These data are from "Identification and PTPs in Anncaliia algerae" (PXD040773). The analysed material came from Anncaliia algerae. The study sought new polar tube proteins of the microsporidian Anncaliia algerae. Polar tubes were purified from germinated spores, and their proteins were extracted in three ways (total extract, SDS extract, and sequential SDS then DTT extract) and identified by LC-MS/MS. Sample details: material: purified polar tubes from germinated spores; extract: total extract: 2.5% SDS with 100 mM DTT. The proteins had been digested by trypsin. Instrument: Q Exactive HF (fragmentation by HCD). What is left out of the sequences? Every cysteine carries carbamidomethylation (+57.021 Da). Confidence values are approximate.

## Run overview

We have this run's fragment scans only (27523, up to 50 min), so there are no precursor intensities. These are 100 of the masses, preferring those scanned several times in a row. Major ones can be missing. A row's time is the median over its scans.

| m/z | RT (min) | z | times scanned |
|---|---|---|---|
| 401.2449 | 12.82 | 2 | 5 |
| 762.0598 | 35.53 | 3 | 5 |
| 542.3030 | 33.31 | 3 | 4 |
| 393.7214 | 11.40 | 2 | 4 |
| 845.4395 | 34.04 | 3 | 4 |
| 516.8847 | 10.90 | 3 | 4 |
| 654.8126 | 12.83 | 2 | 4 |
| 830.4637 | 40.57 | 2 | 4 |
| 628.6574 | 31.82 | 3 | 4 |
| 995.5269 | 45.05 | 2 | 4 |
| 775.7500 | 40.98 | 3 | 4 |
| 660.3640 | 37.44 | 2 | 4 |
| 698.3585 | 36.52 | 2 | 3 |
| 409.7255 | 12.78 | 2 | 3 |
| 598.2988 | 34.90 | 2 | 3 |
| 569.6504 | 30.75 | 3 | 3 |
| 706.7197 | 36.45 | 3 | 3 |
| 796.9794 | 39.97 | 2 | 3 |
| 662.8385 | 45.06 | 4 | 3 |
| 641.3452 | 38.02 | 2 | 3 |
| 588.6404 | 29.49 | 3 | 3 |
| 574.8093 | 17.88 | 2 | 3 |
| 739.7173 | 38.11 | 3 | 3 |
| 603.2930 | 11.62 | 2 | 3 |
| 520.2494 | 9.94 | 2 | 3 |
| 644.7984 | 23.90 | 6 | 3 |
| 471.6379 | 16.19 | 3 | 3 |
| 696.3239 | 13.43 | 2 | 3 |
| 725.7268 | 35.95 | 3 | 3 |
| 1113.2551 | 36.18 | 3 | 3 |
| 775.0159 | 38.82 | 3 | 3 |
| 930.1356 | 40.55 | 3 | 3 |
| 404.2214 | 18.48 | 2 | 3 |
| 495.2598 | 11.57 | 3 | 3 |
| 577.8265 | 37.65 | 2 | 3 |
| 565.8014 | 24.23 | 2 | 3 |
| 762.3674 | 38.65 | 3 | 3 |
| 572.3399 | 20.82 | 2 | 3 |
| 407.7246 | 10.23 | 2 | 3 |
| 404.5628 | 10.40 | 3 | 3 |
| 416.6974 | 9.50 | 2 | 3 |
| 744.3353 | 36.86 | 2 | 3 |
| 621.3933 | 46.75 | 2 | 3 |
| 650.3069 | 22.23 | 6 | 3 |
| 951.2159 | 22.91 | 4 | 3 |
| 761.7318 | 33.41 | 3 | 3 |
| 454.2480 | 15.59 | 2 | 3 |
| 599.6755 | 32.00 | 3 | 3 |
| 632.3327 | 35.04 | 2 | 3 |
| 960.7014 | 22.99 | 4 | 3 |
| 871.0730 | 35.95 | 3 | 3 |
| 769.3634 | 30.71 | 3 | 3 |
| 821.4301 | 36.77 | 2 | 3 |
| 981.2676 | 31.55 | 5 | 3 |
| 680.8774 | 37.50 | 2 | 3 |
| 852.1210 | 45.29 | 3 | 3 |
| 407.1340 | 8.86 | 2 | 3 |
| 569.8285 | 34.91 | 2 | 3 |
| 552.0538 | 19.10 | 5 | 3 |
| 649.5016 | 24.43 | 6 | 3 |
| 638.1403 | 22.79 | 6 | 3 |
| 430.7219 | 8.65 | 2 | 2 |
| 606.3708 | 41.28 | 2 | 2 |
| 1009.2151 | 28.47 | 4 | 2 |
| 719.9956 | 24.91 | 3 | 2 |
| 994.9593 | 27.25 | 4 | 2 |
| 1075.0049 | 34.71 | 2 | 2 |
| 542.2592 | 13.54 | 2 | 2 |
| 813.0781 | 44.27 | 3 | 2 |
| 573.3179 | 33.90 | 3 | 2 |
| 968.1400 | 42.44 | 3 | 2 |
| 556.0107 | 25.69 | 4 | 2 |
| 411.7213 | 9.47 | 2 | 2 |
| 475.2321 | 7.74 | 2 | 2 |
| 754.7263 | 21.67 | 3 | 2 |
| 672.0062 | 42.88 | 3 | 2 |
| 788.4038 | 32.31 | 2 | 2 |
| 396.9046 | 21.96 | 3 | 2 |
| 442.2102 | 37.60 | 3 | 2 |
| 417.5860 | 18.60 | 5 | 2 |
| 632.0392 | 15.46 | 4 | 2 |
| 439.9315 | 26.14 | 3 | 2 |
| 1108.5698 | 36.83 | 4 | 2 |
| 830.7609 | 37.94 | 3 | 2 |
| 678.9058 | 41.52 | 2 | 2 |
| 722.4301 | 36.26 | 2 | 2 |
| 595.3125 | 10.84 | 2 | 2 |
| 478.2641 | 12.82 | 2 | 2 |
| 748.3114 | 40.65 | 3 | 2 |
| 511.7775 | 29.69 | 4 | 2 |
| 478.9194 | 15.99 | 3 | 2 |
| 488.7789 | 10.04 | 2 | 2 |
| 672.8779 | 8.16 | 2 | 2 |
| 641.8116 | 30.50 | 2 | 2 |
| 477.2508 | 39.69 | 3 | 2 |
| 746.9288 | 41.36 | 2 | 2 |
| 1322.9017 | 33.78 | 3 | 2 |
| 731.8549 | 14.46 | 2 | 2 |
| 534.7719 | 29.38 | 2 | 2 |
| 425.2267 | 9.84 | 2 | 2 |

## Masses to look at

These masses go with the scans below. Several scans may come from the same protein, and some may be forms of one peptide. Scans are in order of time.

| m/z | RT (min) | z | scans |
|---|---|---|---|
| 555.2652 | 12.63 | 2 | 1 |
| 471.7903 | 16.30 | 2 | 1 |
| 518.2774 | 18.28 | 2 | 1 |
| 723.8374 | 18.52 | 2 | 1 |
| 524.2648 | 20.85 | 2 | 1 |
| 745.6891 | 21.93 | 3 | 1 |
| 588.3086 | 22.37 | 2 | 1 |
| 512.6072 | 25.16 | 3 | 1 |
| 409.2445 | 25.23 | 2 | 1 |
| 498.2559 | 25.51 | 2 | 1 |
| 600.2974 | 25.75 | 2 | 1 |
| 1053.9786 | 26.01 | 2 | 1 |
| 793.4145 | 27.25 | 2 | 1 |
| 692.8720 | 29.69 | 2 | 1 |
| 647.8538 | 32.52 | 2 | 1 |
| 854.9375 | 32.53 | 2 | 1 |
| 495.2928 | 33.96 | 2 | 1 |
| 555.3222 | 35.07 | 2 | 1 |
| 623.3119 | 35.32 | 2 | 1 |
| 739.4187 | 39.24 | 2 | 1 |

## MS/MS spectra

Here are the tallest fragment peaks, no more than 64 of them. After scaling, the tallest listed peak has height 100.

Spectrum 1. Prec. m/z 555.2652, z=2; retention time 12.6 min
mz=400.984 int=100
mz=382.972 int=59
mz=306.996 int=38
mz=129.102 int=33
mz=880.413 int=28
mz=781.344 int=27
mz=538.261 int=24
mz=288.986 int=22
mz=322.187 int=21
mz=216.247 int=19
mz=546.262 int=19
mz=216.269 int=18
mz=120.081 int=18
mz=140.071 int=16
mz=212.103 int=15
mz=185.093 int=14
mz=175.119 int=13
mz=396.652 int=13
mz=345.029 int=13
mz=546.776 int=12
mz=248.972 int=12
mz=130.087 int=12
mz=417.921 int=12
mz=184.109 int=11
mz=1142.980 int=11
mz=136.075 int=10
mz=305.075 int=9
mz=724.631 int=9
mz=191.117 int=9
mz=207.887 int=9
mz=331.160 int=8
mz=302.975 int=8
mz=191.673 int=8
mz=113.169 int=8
Explained peaks: {"175.119": "y1 +R", "322.187": "y2 +F", "538.261": "y4 +SE", "781.344": "y6 +NE", "880.413": "y7 +V", "212.103": "b2-H2O", "546.262": "prec-H2O++", "120.081": "immonium F"}
ID: QTVNESEFR
Estimated confidence: 99%
Also possible: none found

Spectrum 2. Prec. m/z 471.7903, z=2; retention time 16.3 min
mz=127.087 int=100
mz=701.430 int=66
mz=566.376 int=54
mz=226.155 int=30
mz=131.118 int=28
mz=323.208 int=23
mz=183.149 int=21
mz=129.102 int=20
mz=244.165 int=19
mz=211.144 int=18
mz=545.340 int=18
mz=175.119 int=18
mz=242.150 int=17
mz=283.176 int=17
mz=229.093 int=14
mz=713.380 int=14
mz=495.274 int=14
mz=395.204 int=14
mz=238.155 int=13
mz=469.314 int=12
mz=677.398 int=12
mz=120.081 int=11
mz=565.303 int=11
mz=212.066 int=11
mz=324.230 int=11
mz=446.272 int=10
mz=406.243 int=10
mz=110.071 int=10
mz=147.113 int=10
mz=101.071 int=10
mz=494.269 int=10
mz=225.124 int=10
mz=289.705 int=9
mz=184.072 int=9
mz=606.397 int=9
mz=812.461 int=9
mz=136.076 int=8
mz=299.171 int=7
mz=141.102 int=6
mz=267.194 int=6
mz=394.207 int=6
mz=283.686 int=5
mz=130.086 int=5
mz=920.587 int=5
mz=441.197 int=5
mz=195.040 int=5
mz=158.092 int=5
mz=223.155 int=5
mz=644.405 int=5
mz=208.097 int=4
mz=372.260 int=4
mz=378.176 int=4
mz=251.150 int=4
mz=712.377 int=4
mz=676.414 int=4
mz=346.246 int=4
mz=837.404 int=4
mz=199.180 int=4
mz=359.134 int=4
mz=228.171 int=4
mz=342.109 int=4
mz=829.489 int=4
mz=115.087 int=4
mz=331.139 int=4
Explained peaks: {"175.119": "y1 +R", "446.272": "y4 +TAV", "545.340": "y5 +V", "644.405": "y6 +V", "701.430": "y7 +G", "829.489": "y8 +Q", "242.150": "b2 +LQ", "299.171": "b3 +G", "158.092": "y1-NH3", "812.461": "y8-NH3", "406.243": "y8-H2O++", "225.124": "b2-NH3", "101.071": "immonium Q"}
ID: LQGVVTAVR
Estimated confidence: 99%
Also possible: none found

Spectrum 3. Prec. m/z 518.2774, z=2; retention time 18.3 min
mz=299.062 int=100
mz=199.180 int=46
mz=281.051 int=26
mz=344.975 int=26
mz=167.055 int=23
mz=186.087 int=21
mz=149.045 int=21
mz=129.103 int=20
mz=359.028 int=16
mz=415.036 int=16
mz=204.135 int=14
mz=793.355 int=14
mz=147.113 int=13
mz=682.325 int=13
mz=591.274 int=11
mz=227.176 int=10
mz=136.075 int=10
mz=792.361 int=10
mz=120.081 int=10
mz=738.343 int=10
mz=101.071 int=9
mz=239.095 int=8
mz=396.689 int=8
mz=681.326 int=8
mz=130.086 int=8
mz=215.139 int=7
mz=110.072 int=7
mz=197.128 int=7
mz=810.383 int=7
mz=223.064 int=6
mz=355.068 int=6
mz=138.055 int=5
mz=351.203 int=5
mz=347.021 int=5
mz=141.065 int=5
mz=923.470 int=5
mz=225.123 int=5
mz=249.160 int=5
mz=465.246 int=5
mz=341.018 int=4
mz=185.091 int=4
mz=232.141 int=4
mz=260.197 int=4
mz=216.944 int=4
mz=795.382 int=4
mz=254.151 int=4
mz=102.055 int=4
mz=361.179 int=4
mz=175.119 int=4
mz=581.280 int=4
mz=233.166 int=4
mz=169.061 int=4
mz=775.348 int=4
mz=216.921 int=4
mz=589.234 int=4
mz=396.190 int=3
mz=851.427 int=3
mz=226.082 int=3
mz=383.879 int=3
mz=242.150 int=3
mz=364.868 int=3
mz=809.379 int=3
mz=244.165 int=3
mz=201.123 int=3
Explained peaks: {"147.113": "y1 +K", "204.135": "y2 +G", "351.203": "y3 +F", "465.246": "y4 +N", "681.326": "y6 +TD", "809.379": "y7 +Q", "227.176": "b2 +LL", "129.103": "y1-H2O", "130.086": "y1-NH3", "792.361": "y7-NH3", "396.190": "y7-H2O++", "199.180": "a2", "101.071": "immonium Q", "120.081": "immonium F"}
ID: LLQTDNFGK
Estimated confidence: 99%
Also possible: none found

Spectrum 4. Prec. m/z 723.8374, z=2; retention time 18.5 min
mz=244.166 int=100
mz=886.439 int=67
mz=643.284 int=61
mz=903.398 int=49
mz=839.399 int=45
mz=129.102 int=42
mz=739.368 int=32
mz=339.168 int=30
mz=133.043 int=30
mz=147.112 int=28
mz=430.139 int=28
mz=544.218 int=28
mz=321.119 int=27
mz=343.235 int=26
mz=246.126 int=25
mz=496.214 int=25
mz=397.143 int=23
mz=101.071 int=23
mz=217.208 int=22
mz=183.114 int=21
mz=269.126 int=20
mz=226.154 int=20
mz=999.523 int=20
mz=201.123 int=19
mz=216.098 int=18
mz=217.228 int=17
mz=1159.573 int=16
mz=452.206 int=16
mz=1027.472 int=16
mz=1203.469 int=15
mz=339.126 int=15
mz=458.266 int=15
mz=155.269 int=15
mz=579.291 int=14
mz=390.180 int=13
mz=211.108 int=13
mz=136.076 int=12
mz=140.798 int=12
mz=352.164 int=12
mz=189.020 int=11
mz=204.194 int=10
Explained peaks: {"147.112": "y1 +K", "244.166": "y2 +P", "343.235": "y3 +V", "458.266": "y4 +D", "739.368": "y7 +SGH", "886.439": "y8 +F", "999.523": "y9 +I", "1159.573": "y10 +C", "129.102": "y1-H2O", "226.154": "y2-H2O", "430.139": "b4-H2O", "352.164": "internal HDV", "133.043": "immonium C(cam)"}
ID: EGTCIFSGHDVPK
Estimated confidence: 99%
Also possible: none found

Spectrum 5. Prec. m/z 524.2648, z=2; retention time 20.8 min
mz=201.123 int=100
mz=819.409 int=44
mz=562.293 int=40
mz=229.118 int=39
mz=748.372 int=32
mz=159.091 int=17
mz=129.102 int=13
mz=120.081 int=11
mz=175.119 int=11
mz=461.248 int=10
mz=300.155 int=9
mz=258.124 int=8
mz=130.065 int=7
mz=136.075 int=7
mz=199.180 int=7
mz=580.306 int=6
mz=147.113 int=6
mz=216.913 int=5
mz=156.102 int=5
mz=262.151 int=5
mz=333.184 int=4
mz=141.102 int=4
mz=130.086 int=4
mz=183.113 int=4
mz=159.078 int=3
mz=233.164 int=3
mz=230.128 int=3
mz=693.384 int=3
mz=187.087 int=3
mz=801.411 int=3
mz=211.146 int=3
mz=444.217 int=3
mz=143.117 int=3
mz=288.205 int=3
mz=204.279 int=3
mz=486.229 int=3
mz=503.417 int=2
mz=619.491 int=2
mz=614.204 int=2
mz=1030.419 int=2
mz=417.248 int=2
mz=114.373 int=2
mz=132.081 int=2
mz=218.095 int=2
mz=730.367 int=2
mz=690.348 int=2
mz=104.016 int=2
Explained peaks: {"175.119": "y1 +R", "262.151": "y2 +S", "333.184": "y3 +A", "461.248": "y4 +Q", "562.293": "y5 +T", "748.372": "y6 +W", "819.409": "y7 +A", "229.118": "b2 +DI", "300.155": "b3 +A", "486.229": "b4 +W", "444.217": "y4-NH3", "730.367": "y6-H2O", "201.123": "a2", "159.078": "internal AS", "230.128": "internal AW-CO", "258.124": "internal AW", "159.091": "immonium W"}
ID: DIAWTQASR
Estimated confidence: 99%
Also possible: none found

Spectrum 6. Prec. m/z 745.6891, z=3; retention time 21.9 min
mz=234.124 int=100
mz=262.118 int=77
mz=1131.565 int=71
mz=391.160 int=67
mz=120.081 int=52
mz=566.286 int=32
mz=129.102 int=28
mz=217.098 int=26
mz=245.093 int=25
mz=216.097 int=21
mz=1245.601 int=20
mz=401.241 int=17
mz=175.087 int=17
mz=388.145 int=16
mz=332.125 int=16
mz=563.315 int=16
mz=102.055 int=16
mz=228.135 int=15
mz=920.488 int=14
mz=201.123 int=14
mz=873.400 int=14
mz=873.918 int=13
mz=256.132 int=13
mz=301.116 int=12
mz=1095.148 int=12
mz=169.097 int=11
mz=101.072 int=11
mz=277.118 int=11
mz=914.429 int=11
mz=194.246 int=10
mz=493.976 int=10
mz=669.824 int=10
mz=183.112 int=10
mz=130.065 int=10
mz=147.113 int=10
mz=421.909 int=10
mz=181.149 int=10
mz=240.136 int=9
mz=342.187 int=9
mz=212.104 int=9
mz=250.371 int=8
Explained peaks: {"147.113": "y1 +K", "563.315": "y5", "1131.565": "y10", "566.286": "y10++", "1245.601": "y11 +N", "262.118": "b2 +NF", "391.160": "b3 +E", "129.102": "y1-H2O", "914.429": "y17-NH3++", "245.093": "b2-NH3", "234.124": "a2", "212.104": "internal NP", "216.097": "internal SQ", "228.135": "internal LN", "277.118": "internal FE", "301.116": "internal QGD", "388.145": "internal SQGD", "101.072": "immonium Q", "102.055": "immonium E", "120.081": "immonium F"}
ID: NFEVSQGDLNPNDEINSSKK
Estimated confidence: 90%
Also possible: none found

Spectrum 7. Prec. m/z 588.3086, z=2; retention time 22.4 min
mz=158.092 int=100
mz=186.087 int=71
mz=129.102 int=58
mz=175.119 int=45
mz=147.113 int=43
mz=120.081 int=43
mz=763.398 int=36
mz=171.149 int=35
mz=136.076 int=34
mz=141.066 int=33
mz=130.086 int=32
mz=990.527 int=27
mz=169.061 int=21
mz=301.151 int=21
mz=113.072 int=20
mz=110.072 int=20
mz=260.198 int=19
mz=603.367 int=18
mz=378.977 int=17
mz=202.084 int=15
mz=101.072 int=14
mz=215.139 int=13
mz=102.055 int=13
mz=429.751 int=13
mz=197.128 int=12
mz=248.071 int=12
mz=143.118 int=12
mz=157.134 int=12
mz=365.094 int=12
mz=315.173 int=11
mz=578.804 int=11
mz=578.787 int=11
Explained peaks: {"147.113": "y1 +K", "260.198": "y2 +L", "603.367": "y5 +TEL", "763.398": "y6 +C", "990.527": "y8 +NI", "186.087": "b2 +NA", "129.102": "y1-H2O", "130.086": "y1-NH3", "169.061": "b2-NH3", "158.092": "a2", "102.055": "immonium E"}
ID: NANICTELLK
Estimated confidence: 90%
Also possible: none found

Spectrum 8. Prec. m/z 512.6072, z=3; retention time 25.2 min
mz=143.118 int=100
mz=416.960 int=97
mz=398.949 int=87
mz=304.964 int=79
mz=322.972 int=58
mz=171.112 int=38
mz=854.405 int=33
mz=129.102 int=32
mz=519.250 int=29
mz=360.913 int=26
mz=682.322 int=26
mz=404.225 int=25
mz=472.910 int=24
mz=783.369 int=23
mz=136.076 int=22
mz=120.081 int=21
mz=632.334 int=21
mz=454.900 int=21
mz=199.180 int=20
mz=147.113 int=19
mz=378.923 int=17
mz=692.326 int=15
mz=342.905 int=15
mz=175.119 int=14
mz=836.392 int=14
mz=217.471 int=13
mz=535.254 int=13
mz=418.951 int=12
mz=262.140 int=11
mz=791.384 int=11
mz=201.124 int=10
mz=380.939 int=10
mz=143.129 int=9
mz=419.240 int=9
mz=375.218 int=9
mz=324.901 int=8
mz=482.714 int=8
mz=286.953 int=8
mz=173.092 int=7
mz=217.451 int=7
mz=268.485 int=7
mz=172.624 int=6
Explained peaks: {"175.119": "y1 +R", "404.225": "y4 +TAG", "519.250": "y5 +D", "632.334": "y6 +I", "692.326": "b6", "791.384": "b7 +V", "136.076": "immonium Y"}
ID: KEGYDVVLIDTAGR
Estimated confidence: 90%
Also possible: none found
Further peaks fit a co-eluting peptide: GLATFCLDK [z=2] - y1 147.113, b2 171.112, y2 262.140, y4 535.254, y5 682.322, y6 783.369, y7 854.405

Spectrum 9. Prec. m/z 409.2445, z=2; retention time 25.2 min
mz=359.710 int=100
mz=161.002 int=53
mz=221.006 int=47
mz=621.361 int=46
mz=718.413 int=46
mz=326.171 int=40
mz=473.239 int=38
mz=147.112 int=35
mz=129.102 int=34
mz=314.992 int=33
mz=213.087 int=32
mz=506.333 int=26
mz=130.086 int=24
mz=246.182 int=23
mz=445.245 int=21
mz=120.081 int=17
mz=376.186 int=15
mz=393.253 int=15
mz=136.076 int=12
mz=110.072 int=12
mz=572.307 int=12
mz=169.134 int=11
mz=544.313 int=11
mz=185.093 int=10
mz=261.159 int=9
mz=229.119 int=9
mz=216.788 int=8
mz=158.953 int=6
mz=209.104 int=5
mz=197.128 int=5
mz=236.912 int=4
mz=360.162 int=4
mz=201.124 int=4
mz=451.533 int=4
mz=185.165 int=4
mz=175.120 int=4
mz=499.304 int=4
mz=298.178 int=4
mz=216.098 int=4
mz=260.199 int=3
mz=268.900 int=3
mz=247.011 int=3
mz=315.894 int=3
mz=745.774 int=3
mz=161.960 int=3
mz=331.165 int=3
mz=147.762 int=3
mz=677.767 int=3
Explained peaks: {"147.112": "y1 +K", "246.182": "y2 +V", "393.253": "y3 +F", "506.333": "y4 +L", "621.361": "y5 +D", "718.413": "y6 +P", "359.710": "y6++", "197.128": "b2 +VP", "572.307": "b5 +DLF", "129.102": "y1-H2O", "130.086": "y1-NH3", "169.134": "a2", "544.313": "a5", "185.093": "internal PD-CO", "201.124": "internal DL-CO", "213.087": "internal PD", "229.119": "internal DL", "261.159": "internal LF", "326.171": "internal PDL", "376.186": "internal DLF", "473.239": "internal PDLF", "120.081": "immonium F"}
ID: VPDLFVK
Estimated confidence: 99%
Also possible: none found

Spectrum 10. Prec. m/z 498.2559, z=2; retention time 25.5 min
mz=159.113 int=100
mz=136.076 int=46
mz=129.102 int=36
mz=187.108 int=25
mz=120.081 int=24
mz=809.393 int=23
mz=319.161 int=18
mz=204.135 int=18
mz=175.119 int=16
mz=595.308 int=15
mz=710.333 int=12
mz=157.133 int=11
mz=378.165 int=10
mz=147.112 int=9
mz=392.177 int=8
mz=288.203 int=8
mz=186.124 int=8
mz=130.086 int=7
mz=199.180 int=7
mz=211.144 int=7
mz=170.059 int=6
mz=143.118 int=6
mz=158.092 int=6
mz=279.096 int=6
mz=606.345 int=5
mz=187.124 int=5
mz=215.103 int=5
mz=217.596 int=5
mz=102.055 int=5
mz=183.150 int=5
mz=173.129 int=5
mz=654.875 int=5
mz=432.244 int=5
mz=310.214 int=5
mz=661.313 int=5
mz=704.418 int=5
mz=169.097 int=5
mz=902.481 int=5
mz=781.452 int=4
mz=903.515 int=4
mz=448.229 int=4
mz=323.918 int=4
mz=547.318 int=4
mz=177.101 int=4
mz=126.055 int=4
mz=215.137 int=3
Explained peaks: {"147.112": "y1 +K", "204.135": "y2 +G", "319.161": "y3 +D", "432.244": "y4 +I", "595.308": "y5 +Y", "710.333": "y6 +D", "809.393": "y7 +V", "187.108": "b2 +SV", "129.102": "y1-H2O", "130.086": "y1-NH3", "186.124": "y2-H2O", "169.097": "b2-H2O", "159.113": "a2", "215.103": "internal VD", "279.096": "internal DY", "378.165": "internal VDY", "136.076": "immonium Y"}
ID: SVVDYIDGK
Estimated confidence: 99%
Also possible: none found

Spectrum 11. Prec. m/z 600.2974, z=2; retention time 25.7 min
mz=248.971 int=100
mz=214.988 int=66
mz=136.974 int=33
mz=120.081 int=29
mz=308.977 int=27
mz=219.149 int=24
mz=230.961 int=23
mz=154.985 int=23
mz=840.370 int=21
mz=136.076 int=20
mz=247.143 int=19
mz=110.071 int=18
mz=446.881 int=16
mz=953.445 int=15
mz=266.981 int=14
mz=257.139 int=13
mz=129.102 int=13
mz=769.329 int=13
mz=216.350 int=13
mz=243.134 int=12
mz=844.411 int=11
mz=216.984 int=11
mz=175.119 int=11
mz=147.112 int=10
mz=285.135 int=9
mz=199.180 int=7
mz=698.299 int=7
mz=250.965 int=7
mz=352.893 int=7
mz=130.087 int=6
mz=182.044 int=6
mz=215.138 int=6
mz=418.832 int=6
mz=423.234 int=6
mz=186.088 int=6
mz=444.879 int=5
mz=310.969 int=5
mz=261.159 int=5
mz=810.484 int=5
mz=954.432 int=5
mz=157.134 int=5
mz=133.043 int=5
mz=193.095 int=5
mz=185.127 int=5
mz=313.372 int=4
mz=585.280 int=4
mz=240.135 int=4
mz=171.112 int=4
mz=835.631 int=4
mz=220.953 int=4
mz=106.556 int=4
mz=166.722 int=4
Explained peaks: {"175.119": "y1 +R", "423.234": "y3 +TF", "698.299": "y5 +CD", "769.329": "y6 +A", "840.370": "y7 +A", "953.445": "y8 +I", "247.143": "b2 +VF", "219.149": "a2", "120.081": "immonium F", "133.043": "immonium C(cam)"}
ID: VFIAACDTFR
Estimated confidence: 99%
Also possible: none found

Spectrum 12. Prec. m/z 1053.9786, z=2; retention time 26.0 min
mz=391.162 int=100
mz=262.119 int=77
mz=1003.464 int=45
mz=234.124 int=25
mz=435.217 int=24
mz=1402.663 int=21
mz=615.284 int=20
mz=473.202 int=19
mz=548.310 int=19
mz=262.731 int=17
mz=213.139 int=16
Compared with scan 6, the neutral mass is about 128.10 Da lighter. Shared peaks include that scan's b2 and b3. Moved by the same mass: scan 6's y5 to 435.217 (y4 here), y10 to 1003.464 (y9 here).
Explained peaks: {"435.217": "y4", "548.310": "y5 +I", "1003.464": "y9", "1402.663": "y13", "262.119": "b2 +NF", "391.162": "b3 +E", "473.202": "b4-NH3", "234.124": "a2"}
ID: NFEVSQGDLNPNDEINSSK
Estimated confidence: 90%
Also possible: none found

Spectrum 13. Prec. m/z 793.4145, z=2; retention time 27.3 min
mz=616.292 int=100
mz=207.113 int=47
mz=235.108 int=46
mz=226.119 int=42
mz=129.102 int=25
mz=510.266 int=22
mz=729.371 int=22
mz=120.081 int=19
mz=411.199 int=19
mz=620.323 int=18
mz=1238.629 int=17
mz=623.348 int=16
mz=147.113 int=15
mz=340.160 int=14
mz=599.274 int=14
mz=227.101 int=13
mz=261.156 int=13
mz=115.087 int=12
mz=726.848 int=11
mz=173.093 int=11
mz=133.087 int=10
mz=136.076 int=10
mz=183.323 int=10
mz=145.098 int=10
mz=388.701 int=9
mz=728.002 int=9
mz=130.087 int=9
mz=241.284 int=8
Explained peaks: {"147.113": "y1 +K", "261.156": "y2 +N", "616.292": "y5 +PEE", "729.371": "y6 +I", "1238.629": "y11", "235.108": "b2 +SF", "129.102": "y1-H2O", "130.087": "y1-NH3", "599.274": "y5-NH3", "207.113": "a2", "226.119": "internal PQ", "227.101": "internal PE", "340.160": "internal PQN", "411.199": "internal PQNA", "510.266": "internal PQNAV", "623.348": "internal PQNAVI", "120.081": "immonium F"}
ID: SFIPQNAVIPEENK
Estimated confidence: 90%
Also possible: none found

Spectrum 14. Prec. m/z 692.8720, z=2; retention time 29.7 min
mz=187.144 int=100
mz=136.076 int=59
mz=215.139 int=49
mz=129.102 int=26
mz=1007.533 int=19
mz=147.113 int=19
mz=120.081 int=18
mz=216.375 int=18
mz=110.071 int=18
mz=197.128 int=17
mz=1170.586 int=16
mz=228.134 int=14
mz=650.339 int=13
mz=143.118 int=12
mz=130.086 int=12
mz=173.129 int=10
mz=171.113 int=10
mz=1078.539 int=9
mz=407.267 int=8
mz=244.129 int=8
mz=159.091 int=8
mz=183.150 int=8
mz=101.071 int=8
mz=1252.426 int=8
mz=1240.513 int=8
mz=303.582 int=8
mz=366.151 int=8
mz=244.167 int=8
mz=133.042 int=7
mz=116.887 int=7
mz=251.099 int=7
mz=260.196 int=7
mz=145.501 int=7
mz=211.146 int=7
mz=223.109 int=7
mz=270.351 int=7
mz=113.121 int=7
Explained peaks: {"147.113": "y1 +K", "260.196": "y2 +L", "407.267": "y3 +F", "1007.533": "y9", "1170.586": "y10 +Y", "215.139": "b2 +TL", "129.102": "y1-H2O", "130.086": "y1-NH3", "197.128": "b2-H2O", "187.144": "a2", "183.150": "internal PI-CO", "211.146": "internal PI", "120.081": "immonium F", "136.076": "immonium Y"}
ID: TLYSESSPIFLK
Estimated confidence: 90%
Also possible: none found

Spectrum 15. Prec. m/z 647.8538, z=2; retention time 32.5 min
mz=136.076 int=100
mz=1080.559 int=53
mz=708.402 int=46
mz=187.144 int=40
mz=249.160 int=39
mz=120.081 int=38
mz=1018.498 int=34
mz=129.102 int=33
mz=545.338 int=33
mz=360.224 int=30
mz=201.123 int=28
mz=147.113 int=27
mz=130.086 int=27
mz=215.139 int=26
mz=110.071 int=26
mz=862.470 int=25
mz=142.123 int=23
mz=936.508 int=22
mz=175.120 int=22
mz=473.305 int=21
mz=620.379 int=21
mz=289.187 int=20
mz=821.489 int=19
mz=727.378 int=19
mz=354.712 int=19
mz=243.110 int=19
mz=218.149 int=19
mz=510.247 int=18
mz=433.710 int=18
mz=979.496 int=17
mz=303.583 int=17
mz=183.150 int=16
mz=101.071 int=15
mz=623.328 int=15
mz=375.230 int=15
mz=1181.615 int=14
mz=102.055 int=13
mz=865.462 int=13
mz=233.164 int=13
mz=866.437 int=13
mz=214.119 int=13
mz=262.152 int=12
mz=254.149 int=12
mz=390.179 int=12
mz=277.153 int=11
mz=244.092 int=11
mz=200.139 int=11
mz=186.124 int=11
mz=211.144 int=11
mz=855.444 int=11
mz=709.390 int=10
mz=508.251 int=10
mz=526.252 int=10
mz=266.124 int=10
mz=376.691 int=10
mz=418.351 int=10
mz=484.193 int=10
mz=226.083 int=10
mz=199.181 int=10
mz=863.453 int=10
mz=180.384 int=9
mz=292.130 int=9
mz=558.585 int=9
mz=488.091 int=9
Explained peaks: {"175.120": "y1 +R", "262.152": "y2 +S", "375.230": "y3 +I", "545.338": "y5 +AV", "708.402": "y6 +Y", "354.712": "y6++", "821.489": "y7 +L", "936.508": "y8 +D", "1080.559": "y10 +GS", "1181.615": "y11 +T", "215.139": "b2 +LT", "254.149": "b3-H2O", "187.144": "a2", "136.076": "immonium Y"}
ID: LTGSDLYAVISR
Estimated confidence: 99%
Also possible: none found

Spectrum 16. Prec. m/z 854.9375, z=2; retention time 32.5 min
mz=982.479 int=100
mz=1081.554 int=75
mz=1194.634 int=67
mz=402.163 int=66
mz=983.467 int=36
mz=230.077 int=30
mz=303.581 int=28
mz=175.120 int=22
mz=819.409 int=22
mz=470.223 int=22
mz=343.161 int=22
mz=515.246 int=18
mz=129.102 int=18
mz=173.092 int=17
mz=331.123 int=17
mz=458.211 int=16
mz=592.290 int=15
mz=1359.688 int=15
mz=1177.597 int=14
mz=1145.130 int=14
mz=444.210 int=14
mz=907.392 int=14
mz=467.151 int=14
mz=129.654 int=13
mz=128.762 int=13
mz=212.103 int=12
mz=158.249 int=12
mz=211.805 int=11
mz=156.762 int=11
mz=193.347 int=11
Explained peaks: {"175.120": "y1 +R", "592.290": "y5", "819.409": "y7 +NI", "982.479": "y8 +Y", "1081.554": "y9 +V", "1194.634": "y10 +L", "173.092": "b2 +AT", "402.163": "b4 +ND", "515.246": "b5 +I", "1177.597": "y10-NH3", "230.077": "internal ND", "331.123": "internal TND", "343.161": "internal NDI", "444.210": "internal TNDI"}
ID: ATNDILVYNICGSIR
Estimated confidence: 99%
Also possible: none found

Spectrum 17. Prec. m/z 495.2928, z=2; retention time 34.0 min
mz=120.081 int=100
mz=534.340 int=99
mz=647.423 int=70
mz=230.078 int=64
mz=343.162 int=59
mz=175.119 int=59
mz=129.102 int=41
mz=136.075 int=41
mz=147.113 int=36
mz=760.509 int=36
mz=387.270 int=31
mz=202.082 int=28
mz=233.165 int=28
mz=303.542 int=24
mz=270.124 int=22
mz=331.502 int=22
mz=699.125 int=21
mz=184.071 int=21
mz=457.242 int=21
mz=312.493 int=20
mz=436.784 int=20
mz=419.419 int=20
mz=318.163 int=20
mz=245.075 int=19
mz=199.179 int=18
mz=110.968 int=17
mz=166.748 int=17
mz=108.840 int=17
Explained peaks: {"175.119": "y1 +R", "387.270": "y3 +LV", "534.340": "y4 +F", "647.423": "y5 +I", "760.509": "y6 +L", "230.078": "b2 +ND", "343.162": "b3 +L", "202.082": "a2", "120.081": "immonium F"}
ID: NDLIFLVR
Estimated confidence: 99%
Also possible: none found

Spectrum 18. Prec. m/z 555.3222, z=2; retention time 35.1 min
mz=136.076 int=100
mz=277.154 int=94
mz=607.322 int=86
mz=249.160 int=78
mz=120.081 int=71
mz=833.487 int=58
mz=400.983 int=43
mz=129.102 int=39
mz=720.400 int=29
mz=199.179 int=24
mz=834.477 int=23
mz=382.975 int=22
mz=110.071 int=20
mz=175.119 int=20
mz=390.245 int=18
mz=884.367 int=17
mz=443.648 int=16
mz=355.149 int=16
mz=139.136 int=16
Explained peaks: {"175.119": "y1 +R", "607.322": "y5", "720.400": "y6 +L", "833.487": "y7 +I", "277.154": "b2 +YL", "390.245": "b3 +I", "249.160": "a2", "120.081": "immonium F", "136.076": "immonium Y"}
ID: YLILPFTSR
Estimated confidence: 80%
Also possible: none found

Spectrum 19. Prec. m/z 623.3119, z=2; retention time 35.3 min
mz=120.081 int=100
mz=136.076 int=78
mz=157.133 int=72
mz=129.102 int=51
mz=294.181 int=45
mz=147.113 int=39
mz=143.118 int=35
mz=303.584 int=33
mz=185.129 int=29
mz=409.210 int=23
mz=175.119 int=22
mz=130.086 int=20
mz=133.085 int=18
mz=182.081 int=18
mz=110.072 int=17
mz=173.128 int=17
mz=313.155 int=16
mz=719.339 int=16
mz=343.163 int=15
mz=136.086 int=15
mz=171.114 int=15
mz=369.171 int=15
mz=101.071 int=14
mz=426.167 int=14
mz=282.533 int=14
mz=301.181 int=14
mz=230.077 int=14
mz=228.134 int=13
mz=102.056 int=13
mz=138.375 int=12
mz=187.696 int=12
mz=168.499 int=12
Explained peaks: {"147.113": "y1 +K", "294.181": "y2 +F", "409.210": "y3 +D", "719.339": "y5 +YF", "185.129": "b2 +AL", "129.102": "y1-H2O", "130.086": "y1-NH3", "157.133": "a2", "228.134": "internal NI", "230.077": "internal DN", "343.163": "internal LDN", "426.167": "internal YFD", "120.081": "immonium F", "136.076": "immonium Y"}
ID: ALDNIYFDFK
Estimated confidence: 98%
Also possible: none found

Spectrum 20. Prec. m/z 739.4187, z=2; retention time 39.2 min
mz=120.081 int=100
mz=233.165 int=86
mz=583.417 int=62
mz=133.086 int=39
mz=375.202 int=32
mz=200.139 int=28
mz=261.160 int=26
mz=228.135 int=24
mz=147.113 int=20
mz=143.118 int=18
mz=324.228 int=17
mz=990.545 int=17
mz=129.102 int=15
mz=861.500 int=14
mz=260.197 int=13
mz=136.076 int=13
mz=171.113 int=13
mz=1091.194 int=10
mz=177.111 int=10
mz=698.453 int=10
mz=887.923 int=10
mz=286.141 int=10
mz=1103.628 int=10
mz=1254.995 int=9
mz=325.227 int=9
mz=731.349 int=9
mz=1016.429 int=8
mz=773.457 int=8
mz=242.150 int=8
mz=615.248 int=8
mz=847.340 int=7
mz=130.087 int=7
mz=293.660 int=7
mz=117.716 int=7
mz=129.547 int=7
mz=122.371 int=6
Explained peaks: {"147.113": "y1 +K", "260.197": "y2 +I", "583.417": "y5 +PLL", "861.500": "y7 +YD", "990.545": "y8 +E", "1103.628": "y9 +L", "261.160": "b2 +FI", "375.202": "b3 +N", "129.102": "y1-H2O", "130.087": "y1-NH3", "233.165": "a2", "200.139": "internal IN-CO", "228.135": "internal IN", "324.228": "internal PLL", "120.081": "immonium F", "136.076": "immonium Y"}
ID: FINLEYDPLLIK
Estimated confidence: 99%
Also possible: none found

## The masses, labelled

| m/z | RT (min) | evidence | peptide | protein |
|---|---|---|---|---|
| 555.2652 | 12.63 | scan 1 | QTVNESEFR | Signal recognition particle receptor subunit alpha homolog (A0A059EX92) |
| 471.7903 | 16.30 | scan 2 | LQGVVTAVR | Ribosomal protein L24 (A0A059EX28) |
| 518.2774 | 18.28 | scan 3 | LLQTDNFGK | 40S ribosomal protein S1 (A0A059F1W5) |
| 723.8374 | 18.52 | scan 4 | EGTCIFSGHDVPK | Large ribosomal subunit protein eL24-related N-terminal domain-containing protein (A0A059EVZ6) |
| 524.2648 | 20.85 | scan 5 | DIAWTQASR | Large ribosomal subunit protein eL24-related N-terminal domain-containing protein (A0A059EVZ6) |
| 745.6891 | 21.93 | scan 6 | NFEVSQGDLNPNDEINSSKK | 40S ribosomal protein S1 (A0A059F1W5) |
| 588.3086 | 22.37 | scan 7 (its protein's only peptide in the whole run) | NANICTELLK | FCP1 homology domain-containing protein (A0A059F5J8) (rests on one peptide) |
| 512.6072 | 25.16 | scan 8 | KEGYDVVLIDTAGR | Signal recognition particle receptor subunit alpha homolog (A0A059EX92) |
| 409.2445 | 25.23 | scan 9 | VPDLFVK | 40S ribosomal protein S1 (A0A059F1W5) |
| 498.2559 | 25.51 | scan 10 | SVVDYIDGK | Histone deacetylase interacting domain-containing protein (A0A059F2W9) |
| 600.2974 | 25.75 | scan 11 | VFIAACDTFR | Signal recognition particle receptor subunit alpha homolog (A0A059EX92) |
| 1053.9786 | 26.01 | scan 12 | NFEVSQGDLNPNDEINSSK | 40S ribosomal protein S1 (A0A059F1W5) |
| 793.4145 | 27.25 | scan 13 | SFIPQNAVIPEENK | Histone deacetylase interacting domain-containing protein (A0A059F2W9) |
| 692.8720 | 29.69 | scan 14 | TLYSESSPIFLK | Histone deacetylase interacting domain-containing protein (A0A059F2W9) |
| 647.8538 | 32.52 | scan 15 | LTGSDLYAVISR | Histone deacetylase interacting domain-containing protein (A0A059F2W9) |
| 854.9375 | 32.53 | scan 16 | ATNDILVYNICGSIR | 40S ribosomal protein S21 (A0A059F2W4) |
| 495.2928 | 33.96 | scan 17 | NDLIFLVR | Histone deacetylase interacting domain-containing protein (A0A059F2W9) |
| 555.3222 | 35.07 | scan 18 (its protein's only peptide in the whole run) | YLILPFTSR (uncertain) | USP domain-containing protein (A0A059EZH8), if the peptide is right (rests on one peptide) |
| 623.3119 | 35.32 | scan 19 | ALDNIYFDFK | Histone deacetylase interacting domain-containing protein (A0A059F2W9) |
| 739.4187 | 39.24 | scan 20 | FINLEYDPLLIK | Histone deacetylase interacting domain-containing protein (A0A059F2W9) |

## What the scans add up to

- Scans 1, 8 and 11: 3 peptides of Signal recognition particle receptor subunit alpha homolog (H312_03243, A0A059EX92). These scans cover residues 186-194, 257-266 and 311-324 of its 433 residues.
- Scans 3, 6, 9 and 12: 4 peptides of 40S ribosomal protein S1 (H312_01380, A0A059F1W5). These scans cover residues 23-29, 54-73 and 177-185 of its 218 residues.
- Scans 4 and 5: 2 peptides of Large ribosomal subunit protein eL24-related N-terminal domain-containing protein (H312_03569, A0A059EVZ6). These scans cover residues 4-16 and 49-57 of its 122 residues.
- Scans 10, 13, 14, 15, 17, 19 and 20: 7 peptides of Histone deacetylase interacting domain-containing protein (H312_01200, A0A059F2W9). These scans cover residues 42-53, 66-77, 91-104, 215-222, 409-418, 712-723 and 731-739 of its 775 residues.